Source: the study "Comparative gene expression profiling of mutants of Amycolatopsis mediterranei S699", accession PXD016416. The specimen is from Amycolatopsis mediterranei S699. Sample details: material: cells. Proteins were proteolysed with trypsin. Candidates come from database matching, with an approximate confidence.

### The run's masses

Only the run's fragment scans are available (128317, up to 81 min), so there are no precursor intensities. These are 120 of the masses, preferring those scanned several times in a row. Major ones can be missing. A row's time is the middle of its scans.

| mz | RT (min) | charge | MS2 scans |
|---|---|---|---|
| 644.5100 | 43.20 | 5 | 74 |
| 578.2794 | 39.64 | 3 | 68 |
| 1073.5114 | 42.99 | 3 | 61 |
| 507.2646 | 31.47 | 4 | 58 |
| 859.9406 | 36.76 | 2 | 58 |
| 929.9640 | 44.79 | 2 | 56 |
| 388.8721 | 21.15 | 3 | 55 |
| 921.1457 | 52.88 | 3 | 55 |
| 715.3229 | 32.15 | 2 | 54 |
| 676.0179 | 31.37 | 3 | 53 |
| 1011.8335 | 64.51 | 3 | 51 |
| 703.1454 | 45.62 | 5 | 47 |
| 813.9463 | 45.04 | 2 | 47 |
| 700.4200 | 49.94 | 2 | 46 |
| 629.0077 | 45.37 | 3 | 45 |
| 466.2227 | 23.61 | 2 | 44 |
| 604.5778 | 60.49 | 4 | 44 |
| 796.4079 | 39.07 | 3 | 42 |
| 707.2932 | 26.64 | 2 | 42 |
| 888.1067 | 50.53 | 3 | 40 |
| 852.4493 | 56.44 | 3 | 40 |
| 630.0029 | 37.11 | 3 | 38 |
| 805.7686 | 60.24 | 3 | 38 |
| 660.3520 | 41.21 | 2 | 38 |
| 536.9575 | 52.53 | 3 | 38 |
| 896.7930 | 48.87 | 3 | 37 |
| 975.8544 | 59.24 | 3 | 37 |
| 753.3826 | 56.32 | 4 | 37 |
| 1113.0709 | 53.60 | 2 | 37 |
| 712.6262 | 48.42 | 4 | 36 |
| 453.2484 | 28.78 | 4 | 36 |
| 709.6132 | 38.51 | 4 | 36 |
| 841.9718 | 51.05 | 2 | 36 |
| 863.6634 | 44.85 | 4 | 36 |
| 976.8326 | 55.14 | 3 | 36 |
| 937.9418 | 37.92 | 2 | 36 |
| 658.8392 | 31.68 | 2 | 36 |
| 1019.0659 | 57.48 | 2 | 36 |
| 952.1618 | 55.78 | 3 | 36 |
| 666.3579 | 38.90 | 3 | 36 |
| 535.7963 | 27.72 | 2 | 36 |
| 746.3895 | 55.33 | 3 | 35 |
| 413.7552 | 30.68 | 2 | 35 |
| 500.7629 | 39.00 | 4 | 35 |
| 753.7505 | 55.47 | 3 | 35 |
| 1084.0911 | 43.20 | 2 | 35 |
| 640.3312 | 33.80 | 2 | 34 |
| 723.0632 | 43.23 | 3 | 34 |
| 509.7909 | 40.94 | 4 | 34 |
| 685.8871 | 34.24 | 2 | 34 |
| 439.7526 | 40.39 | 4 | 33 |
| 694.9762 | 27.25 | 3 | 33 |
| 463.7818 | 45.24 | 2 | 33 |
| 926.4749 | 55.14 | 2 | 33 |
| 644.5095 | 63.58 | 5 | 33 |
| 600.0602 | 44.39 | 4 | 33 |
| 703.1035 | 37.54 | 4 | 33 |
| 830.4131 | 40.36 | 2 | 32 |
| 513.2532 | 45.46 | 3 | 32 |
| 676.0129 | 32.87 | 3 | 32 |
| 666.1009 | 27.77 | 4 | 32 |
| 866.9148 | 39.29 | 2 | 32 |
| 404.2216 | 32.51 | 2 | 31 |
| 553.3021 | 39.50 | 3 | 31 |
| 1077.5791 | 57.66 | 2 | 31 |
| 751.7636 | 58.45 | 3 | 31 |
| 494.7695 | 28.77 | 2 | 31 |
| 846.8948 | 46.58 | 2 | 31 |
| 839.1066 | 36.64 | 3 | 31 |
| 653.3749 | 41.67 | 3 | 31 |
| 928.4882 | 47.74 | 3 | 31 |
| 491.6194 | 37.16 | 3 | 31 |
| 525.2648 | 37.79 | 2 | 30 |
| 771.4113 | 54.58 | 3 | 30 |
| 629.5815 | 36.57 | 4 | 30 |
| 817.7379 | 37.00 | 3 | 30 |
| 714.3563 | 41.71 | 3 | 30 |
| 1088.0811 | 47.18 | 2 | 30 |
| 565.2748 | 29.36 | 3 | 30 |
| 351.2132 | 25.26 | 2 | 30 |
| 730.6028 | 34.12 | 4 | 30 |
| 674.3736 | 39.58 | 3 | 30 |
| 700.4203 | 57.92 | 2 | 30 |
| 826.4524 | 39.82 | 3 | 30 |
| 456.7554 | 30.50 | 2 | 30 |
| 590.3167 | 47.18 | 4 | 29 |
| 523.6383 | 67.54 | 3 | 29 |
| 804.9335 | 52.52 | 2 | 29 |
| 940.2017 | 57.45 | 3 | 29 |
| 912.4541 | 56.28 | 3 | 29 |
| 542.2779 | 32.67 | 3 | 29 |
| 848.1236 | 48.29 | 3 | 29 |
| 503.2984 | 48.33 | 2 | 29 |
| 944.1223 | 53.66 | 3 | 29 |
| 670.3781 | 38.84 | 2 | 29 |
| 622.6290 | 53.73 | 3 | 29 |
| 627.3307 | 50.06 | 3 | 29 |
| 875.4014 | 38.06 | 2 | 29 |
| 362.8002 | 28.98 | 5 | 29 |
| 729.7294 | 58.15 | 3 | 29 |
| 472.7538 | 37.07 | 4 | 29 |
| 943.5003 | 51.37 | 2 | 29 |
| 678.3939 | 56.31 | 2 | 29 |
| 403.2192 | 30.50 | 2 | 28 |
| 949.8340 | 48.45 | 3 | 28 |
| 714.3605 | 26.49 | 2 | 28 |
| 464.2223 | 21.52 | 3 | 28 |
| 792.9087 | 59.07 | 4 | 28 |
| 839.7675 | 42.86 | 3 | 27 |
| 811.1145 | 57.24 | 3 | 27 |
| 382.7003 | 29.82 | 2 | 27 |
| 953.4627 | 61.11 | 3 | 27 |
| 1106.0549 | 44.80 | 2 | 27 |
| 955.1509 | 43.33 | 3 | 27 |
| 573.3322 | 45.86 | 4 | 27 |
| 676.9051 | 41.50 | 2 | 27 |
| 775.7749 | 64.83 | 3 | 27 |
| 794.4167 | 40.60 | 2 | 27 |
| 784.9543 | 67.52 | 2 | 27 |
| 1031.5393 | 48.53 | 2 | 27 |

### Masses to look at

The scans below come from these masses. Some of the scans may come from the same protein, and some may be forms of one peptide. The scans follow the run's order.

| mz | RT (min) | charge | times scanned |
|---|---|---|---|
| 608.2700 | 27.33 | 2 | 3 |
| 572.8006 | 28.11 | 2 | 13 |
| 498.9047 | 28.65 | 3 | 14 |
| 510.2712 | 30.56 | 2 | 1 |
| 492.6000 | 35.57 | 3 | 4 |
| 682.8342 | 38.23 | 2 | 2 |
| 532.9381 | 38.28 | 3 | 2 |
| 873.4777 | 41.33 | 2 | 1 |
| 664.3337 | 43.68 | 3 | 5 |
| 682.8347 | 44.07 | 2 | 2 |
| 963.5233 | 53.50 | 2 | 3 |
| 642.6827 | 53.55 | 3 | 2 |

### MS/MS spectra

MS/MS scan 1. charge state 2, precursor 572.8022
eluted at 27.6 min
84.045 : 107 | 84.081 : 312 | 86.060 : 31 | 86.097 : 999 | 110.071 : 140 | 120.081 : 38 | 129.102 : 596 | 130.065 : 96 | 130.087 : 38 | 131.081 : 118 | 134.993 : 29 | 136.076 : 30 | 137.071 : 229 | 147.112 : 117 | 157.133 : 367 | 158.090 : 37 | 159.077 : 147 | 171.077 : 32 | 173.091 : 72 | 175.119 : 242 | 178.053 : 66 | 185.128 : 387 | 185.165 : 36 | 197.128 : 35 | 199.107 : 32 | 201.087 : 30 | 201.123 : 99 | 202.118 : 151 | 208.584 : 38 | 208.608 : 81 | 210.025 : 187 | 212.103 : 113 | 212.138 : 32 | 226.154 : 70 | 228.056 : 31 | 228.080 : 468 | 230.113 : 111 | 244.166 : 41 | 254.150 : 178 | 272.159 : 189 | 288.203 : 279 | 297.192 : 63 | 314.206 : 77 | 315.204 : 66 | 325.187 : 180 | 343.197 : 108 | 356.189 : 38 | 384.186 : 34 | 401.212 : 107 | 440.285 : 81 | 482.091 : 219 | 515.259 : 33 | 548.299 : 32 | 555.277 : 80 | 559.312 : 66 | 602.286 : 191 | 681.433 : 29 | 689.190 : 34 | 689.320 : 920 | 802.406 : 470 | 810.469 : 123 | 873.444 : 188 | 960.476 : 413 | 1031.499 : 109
Possible peptides: {"IAGTHNYGRR": "30%"}
Fragment annotation: y(1) = 175.119; y(6) = 802.406; y(8) = 960.476; b(2) = 185.128; b(4) = 343.197; y(1)-NH3 = 158.090; b(4)-H2O = 325.187; a(2) = 157.133; a(4) = 315.204; int. AGT-H2O = 212.103; int. AGT = 230.113; imm(L/I) = 86.097; imm(H) = 110.071; imm(Y) = 136.076

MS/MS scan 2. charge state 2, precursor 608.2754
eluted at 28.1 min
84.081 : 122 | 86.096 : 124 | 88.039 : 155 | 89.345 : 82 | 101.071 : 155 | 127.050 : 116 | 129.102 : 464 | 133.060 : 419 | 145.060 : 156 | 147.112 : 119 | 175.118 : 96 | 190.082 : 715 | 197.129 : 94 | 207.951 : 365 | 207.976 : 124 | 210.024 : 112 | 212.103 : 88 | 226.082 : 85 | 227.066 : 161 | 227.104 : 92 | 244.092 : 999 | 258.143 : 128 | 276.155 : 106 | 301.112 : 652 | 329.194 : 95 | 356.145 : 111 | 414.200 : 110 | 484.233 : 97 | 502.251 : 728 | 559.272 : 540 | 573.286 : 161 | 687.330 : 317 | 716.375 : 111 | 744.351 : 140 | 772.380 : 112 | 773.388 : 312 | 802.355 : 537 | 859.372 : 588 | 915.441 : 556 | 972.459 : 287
Possible peptides: not identified

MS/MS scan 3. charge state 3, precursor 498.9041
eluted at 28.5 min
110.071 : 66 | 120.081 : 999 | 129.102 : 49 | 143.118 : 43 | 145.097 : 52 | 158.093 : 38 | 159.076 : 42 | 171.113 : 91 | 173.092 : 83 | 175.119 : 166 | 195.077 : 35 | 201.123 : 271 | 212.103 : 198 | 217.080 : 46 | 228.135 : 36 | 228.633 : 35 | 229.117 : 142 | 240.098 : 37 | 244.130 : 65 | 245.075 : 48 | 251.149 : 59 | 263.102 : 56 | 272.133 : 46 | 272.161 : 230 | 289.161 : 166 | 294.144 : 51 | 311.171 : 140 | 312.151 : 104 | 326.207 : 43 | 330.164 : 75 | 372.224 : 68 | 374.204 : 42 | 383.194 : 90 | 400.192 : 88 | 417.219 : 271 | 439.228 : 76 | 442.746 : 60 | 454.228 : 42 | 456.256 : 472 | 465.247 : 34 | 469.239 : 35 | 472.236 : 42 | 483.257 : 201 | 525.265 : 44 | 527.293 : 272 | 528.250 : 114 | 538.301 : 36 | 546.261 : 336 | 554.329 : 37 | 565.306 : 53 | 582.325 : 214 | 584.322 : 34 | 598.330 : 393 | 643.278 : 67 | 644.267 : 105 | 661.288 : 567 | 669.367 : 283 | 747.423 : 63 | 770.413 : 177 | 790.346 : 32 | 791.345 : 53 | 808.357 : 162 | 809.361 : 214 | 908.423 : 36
Possible peptides: unassigned
Seems to contain ions of: DLTAAAPPSR [z=2] - y(1) = 175.119; b(2) = 229.117; b(3) = 330.164; y(4) = 456.256; y(5) = 527.293; y(6) = 598.330; y(7) = 669.367; y(8) = 770.413

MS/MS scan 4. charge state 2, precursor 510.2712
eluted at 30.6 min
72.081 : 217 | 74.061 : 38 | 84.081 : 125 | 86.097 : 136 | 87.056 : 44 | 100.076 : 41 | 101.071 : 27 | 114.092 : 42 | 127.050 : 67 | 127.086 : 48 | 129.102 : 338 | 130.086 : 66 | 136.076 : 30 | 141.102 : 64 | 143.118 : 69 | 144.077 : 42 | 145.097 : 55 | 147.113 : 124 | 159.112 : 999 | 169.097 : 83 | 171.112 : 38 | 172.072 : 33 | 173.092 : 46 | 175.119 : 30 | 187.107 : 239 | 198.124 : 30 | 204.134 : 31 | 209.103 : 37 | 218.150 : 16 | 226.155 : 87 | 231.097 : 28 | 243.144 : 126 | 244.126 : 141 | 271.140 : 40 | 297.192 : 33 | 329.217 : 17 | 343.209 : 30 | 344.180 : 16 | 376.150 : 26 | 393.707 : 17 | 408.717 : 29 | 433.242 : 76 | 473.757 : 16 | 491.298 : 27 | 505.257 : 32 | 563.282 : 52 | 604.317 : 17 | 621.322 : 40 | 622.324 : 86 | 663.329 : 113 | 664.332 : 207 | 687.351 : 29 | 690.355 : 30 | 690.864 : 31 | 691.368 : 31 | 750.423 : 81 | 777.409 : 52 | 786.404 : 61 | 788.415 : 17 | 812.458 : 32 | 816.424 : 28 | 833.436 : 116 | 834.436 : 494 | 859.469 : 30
Possible peptides: no peptide assigned

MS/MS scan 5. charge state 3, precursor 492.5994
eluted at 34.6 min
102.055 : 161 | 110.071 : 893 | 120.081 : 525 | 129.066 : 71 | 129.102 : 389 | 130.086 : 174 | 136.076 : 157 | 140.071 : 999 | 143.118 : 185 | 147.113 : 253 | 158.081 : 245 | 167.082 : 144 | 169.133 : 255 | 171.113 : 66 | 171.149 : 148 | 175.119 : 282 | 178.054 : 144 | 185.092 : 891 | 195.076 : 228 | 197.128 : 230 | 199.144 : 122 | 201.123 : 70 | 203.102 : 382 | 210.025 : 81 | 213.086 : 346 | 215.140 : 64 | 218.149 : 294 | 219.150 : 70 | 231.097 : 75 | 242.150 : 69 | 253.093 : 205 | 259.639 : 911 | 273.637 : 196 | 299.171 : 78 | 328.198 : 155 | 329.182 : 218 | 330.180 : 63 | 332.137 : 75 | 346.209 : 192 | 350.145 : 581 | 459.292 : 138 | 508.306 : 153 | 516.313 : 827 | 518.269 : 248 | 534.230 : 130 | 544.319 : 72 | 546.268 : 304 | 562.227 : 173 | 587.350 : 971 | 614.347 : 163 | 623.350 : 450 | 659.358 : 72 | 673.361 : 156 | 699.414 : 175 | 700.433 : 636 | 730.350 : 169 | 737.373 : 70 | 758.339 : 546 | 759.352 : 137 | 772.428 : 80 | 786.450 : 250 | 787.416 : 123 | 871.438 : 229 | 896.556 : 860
Possible peptides: {"ETPDHPVLAGLQAK": "99%"}
Fragment annotation: y(1) = 147.113; y(2) = 218.149; y(3) = 346.209; y(4) = 459.292; y(5) = 516.313; y(6) = 587.350; y(7) = 700.433; y(9) = 896.556; y(12)++ = 623.350; b(2) = 231.097; y(1)-H2O = 129.102; y(1)-NH3 = 130.086; y(2)-NH3 = 201.123; y(3)-H2O = 328.198; y(3)-NH3 = 329.182; y(12)-H2O++ = 614.347; b(2)-H2O = 213.086; b(5)-H2O = 562.227; b(7)-H2O = 758.339; b(8)-H2O = 871.438; a(1) = 102.055; a(2) = 203.102; int. AG = 129.066; int. GL-CO = 143.118; int. PV-CO = 169.133; int. GL = 171.113; int. PV = 197.128; int. LQ = 242.150; int. DH = 253.093; int. GLQ = 299.171; int. PDH = 350.145; int. PDHPV = 546.268; imm(H) = 110.071

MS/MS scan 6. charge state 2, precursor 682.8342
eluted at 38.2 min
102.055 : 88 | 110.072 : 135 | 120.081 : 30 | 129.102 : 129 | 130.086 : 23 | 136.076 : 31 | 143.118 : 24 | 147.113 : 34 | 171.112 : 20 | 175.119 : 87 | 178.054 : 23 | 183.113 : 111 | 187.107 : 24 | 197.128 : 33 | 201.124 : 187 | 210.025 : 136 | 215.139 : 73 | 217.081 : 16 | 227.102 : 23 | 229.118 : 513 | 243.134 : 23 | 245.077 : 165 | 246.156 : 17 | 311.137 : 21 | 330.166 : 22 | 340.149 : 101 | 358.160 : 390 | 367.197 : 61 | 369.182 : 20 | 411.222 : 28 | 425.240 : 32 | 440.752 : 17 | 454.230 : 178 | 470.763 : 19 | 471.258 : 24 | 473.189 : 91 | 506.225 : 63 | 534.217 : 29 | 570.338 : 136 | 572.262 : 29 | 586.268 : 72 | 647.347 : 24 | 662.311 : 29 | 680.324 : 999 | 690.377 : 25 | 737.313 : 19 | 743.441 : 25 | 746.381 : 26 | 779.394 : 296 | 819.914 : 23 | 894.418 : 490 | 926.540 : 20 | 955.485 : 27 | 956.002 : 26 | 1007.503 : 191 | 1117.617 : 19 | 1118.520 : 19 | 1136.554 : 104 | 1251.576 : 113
Possible peptides: {"LDELDVPESGYK": "99%"}
Fragment annotation: y(1) = 147.113; y(3) = 367.197; y(4) = 454.230; y(6) = 680.324; y(7) = 779.394; y(8) = 894.418; y(9) = 1007.503; y(10) = 1136.554; y(11) = 1251.576; b(2) = 229.118; b(3) = 358.160; b(5) = 586.268; y(1)-H2O = 129.102; y(1)-NH3 = 130.086; y(6)-H2O = 662.311; b(3)-H2O = 340.149; a(2) = 201.124; a(3) = 330.166; int. VP = 197.128; int. EL-CO = 215.139; int. ES = 217.081; int. PE = 227.102; int. EL = 243.134; int. DE = 245.077; int. LDVP = 425.240; int. DELD = 473.189; int. PESGY = 534.217; imm(E) = 102.055; imm(Y) = 136.076

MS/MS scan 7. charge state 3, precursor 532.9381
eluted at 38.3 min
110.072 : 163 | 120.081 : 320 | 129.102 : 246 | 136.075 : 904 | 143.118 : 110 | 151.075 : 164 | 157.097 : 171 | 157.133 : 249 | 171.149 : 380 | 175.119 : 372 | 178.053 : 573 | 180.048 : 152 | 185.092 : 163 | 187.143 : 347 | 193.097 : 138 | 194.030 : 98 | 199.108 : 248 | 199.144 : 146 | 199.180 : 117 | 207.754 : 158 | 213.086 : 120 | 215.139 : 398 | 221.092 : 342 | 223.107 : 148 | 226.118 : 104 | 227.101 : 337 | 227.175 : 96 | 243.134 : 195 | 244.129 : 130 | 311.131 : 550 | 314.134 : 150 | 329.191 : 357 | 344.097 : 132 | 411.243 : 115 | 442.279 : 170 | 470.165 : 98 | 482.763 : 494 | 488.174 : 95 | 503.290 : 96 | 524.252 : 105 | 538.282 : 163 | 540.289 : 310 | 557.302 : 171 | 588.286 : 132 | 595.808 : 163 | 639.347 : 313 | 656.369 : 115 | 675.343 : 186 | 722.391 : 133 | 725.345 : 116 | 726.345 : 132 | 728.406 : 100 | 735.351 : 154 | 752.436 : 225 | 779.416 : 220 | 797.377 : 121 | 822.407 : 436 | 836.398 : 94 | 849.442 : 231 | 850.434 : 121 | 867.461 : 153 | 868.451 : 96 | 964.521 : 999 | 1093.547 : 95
Possible peptides: {"YGVSPEPDLVEHVR": "99%"}
Fragment annotation: y(1) = 175.119; y(3) = 411.243; y(4) = 540.289; y(5) = 639.347; y(6) = 752.436; y(7) = 867.461; y(8) = 964.521; y(8)++ = 482.763; y(9) = 1093.547; y(10)++ = 595.808; b(2) = 221.092; y(7)-H2O = 849.442; y(7)-NH3 = 850.434; y(9)-H2O++ = 538.282; a(2) = 193.097; int. GVS-H2O = 226.118; int. GVS = 244.129; int. SPE = 314.134; imm(H) = 110.072; imm(Y) = 136.075

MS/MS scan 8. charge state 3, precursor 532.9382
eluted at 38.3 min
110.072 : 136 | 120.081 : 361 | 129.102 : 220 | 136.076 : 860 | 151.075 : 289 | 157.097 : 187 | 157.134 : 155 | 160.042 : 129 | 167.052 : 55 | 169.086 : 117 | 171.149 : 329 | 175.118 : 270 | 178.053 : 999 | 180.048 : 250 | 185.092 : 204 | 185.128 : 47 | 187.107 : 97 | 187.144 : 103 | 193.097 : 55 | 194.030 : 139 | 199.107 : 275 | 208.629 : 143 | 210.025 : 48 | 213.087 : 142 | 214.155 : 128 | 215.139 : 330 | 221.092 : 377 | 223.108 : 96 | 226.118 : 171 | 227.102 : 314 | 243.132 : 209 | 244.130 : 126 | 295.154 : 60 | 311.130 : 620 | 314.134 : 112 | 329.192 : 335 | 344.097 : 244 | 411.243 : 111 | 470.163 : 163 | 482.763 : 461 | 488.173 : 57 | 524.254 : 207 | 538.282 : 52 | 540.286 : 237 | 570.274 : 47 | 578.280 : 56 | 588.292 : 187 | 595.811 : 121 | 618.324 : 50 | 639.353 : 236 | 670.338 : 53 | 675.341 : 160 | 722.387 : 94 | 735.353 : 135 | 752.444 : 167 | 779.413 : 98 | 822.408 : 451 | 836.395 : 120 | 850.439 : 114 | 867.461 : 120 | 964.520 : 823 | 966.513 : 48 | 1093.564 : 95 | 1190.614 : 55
The same precursor as scan 7 and at about the same time. Shared peaks include scan 7's y(4), y(5), y(6), y(7), y(8), y(8)++, y(9) and y(10)++.
Possible peptides: {"YGVSPEPDLVEHVR": "99%"}
Fragment annotation: y(1) = 175.118; y(3) = 411.243; y(4) = 540.286; y(5) = 639.353; y(6) = 752.444; y(7) = 867.461; y(8) = 964.520; y(8)++ = 482.763; y(9) = 1093.564; y(10) = 1190.614; y(10)++ = 595.811; b(2) = 221.092; y(7)-NH3 = 850.439; y(9)-H2O++ = 538.282; a(2) = 193.097; int. GVS-H2O = 226.118; int. GVS = 244.130; int. SPE = 314.134; imm(H) = 110.072; imm(Y) = 136.076

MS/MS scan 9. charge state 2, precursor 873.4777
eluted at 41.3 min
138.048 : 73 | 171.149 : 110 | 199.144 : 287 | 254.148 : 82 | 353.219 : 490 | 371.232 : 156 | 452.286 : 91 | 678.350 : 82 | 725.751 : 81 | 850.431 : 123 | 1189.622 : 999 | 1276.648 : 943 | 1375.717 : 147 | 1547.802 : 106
Possible peptides: {"VVATVSPEIATGSYPVR": "90%"}
Fragment annotation: y(6) = 678.350; y(8) = 850.431; y(11) = 1189.622; y(12) = 1276.648; y(15) = 1547.802; b(2) = 199.144; b(4) = 371.232; b(14) = 1375.717; b(4)-H2O = 353.219; b(5)-H2O = 452.286; a(2) = 171.149

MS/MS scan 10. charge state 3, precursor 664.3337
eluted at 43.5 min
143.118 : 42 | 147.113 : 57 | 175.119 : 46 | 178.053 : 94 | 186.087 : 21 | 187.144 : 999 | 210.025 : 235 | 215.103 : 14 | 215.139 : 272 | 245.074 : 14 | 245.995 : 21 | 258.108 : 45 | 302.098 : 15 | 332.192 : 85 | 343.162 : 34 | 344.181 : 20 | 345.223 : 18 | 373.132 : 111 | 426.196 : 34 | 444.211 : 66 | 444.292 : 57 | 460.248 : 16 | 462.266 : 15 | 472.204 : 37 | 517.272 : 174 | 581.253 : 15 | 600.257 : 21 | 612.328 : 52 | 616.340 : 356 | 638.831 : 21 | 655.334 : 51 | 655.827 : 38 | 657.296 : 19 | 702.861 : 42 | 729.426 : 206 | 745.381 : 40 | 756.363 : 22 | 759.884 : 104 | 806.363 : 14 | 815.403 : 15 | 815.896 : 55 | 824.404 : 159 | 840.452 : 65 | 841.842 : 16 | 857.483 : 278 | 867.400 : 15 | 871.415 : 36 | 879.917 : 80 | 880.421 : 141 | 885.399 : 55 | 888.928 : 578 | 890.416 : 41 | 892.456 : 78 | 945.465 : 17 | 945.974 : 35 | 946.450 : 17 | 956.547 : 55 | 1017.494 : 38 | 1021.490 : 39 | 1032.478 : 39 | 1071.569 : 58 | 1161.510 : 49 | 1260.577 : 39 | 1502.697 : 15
Possible peptides: not identified

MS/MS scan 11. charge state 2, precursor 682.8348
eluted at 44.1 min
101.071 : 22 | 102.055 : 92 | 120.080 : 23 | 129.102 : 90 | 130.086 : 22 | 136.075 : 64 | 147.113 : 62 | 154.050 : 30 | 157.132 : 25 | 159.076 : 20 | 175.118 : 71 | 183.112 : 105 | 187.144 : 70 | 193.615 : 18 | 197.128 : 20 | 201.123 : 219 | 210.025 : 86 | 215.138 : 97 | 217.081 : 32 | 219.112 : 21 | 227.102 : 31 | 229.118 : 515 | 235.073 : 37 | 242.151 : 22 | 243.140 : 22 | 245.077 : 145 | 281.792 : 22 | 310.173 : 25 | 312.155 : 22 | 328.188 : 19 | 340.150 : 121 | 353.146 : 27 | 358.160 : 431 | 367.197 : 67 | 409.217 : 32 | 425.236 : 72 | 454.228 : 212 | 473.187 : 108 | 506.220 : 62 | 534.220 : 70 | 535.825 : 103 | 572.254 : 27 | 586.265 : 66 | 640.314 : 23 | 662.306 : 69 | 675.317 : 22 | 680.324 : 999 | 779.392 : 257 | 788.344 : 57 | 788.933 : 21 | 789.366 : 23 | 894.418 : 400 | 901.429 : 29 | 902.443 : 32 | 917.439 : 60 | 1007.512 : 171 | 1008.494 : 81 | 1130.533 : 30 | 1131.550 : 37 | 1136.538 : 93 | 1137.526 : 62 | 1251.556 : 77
Same precursor as scan 6, but 6 min later. Shared peaks include that scan's b(5), y(1), y(3), y(4), y(6), y(7), y(8) and y(10).
Possible peptides: {"LDELDVPESGYK": "99%"}
Fragment annotation: y(1) = 147.113; y(2) = 310.173; y(3) = 367.197; y(4) = 454.228; y(6) = 680.324; y(7) = 779.392; y(8) = 894.418; y(10) = 1136.538; b(2) = 229.118; b(3) = 358.160; b(5) = 586.265; y(1)-H2O = 129.102; y(1)-NH3 = 130.086; y(6)-H2O = 662.306; b(3)-H2O = 340.150; a(2) = 201.123; int. VP = 197.128; int. ES = 217.081; int. PE = 227.102; int. DE = 245.077; int. DVP = 312.155; int. LDV = 328.188; int. LDVP = 425.236; int. DELD = 473.187; int. PESGY = 534.220; imm(E) = 102.055; imm(Y) = 136.075

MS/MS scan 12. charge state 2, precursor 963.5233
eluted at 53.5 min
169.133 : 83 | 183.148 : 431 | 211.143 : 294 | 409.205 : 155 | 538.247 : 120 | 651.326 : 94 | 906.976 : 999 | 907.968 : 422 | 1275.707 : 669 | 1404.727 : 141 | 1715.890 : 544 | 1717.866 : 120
Possible peptides: {"LPPVDEPTLQAAAAYLTR": "60%"}
Fragment annotation: y(12) = 1275.707; y(13) = 1404.727; y(16) = 1715.890; y(17)++ = 906.976; b(2) = 211.143; b(6) = 651.326; a(2) = 183.148; int. PPVD = 409.205; int. PPVDE = 538.247

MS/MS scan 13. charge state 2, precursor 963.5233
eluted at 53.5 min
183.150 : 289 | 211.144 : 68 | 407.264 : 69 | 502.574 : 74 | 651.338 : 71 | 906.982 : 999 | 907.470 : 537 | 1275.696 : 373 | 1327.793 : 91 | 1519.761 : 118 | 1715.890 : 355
Possible peptides: {"LPPVDEPTLQAAAAYLTR": "60%"}
Fragment annotation: y(12) = 1275.696; y(14) = 1519.761; y(16) = 1715.890; y(17)++ = 906.982; b(2) = 211.144; b(4) = 407.264; b(6) = 651.338; a(2) = 183.150

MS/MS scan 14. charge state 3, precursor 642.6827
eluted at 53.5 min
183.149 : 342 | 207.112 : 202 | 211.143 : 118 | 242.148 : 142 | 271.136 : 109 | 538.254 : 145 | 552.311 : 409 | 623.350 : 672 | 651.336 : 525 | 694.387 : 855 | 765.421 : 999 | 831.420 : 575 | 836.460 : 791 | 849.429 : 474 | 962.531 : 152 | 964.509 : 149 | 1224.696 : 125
Possible peptides: {"LPPVDEPTLQAAAAYLTR": "98%"}
Fragment annotation: y(4) = 552.311; y(5) = 623.350; y(6) = 694.387; y(7) = 765.421; y(8) = 836.460; y(9) = 964.509; b(2) = 211.143; b(6) = 651.336; b(8) = 849.429; b(8)-H2O = 831.420; a(2) = 183.149; int. LQ = 242.148

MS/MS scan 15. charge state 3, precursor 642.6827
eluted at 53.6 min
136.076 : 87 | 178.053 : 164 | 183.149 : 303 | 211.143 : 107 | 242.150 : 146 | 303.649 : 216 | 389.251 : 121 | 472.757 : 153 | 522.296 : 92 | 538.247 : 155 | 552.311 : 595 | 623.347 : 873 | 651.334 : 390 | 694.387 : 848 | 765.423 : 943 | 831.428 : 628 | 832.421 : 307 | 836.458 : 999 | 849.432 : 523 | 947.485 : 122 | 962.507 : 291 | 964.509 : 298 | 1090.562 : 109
Same precursor as scan 14 and at about the same time. The peaks in common include that scan's b(6), b(8), y(4), y(5), y(6), y(7), y(8) and y(9).
Possible peptides: {"LPPVDEPTLQAAAAYLTR": "98%"}
Fragment annotation: y(3) = 389.251; y(4) = 552.311; y(5) = 623.347; y(6) = 694.387; y(7) = 765.423; y(8) = 836.458; y(9) = 964.509; b(2) = 211.143; b(5) = 522.296; b(6) = 651.334; b(8) = 849.432; b(9) = 962.507; b(10) = 1090.562; y(9)-NH3 = 947.485; b(8)-H2O = 831.428; a(2) = 183.149; int. LQ = 242.150; int. PPVDE = 538.247; imm(Y) = 136.076

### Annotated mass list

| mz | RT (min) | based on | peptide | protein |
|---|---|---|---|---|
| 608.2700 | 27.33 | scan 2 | unassigned | - |
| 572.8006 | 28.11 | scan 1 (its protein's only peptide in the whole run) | IAGTHNYGRR (only a guess) | Uncharacterized protein (A0A9R0UB69), if the peptide is right (rests on one peptide) |
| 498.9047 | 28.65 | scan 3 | unassigned | - |
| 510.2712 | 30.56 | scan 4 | unassigned | - |
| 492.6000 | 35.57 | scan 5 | ETPDHPVLAGLQAK | TNT domain-containing protein (A0A9R0U693) |
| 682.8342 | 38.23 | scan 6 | LDELDVPESGYK | TNT domain-containing protein (A0A9R0U693) |
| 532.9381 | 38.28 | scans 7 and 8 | YGVSPEPDLVEHVR | TNT domain-containing protein (A0A9R0U693) |
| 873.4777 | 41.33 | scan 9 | VVATVSPEIATGSYPVR | TNT domain-containing protein (A0A9R0U693) |
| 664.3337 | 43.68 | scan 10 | unassigned | - |
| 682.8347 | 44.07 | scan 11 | LDELDVPESGYK | TNT domain-containing protein (A0A9R0U693) |
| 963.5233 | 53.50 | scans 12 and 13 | LPPVDEPTLQAAAAYLTR (uncertain) | TNT domain-containing protein (A0A9R0U693), if the peptide is right |
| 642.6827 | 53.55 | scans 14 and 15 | LPPVDEPTLQAAAAYLTR | TNT domain-containing protein (A0A9R0U693) |

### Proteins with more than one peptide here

- Scans 5, 6, 7, 8, 9, 11, 14 and 15: 5 peptides of TNT domain-containing protein (RAM_04180, A0A9R0U693). These scans cover residues 238-251, 257-274, 660-685 and 762-778 of its 1006 residues. Scans 12 and 13 may belong here too.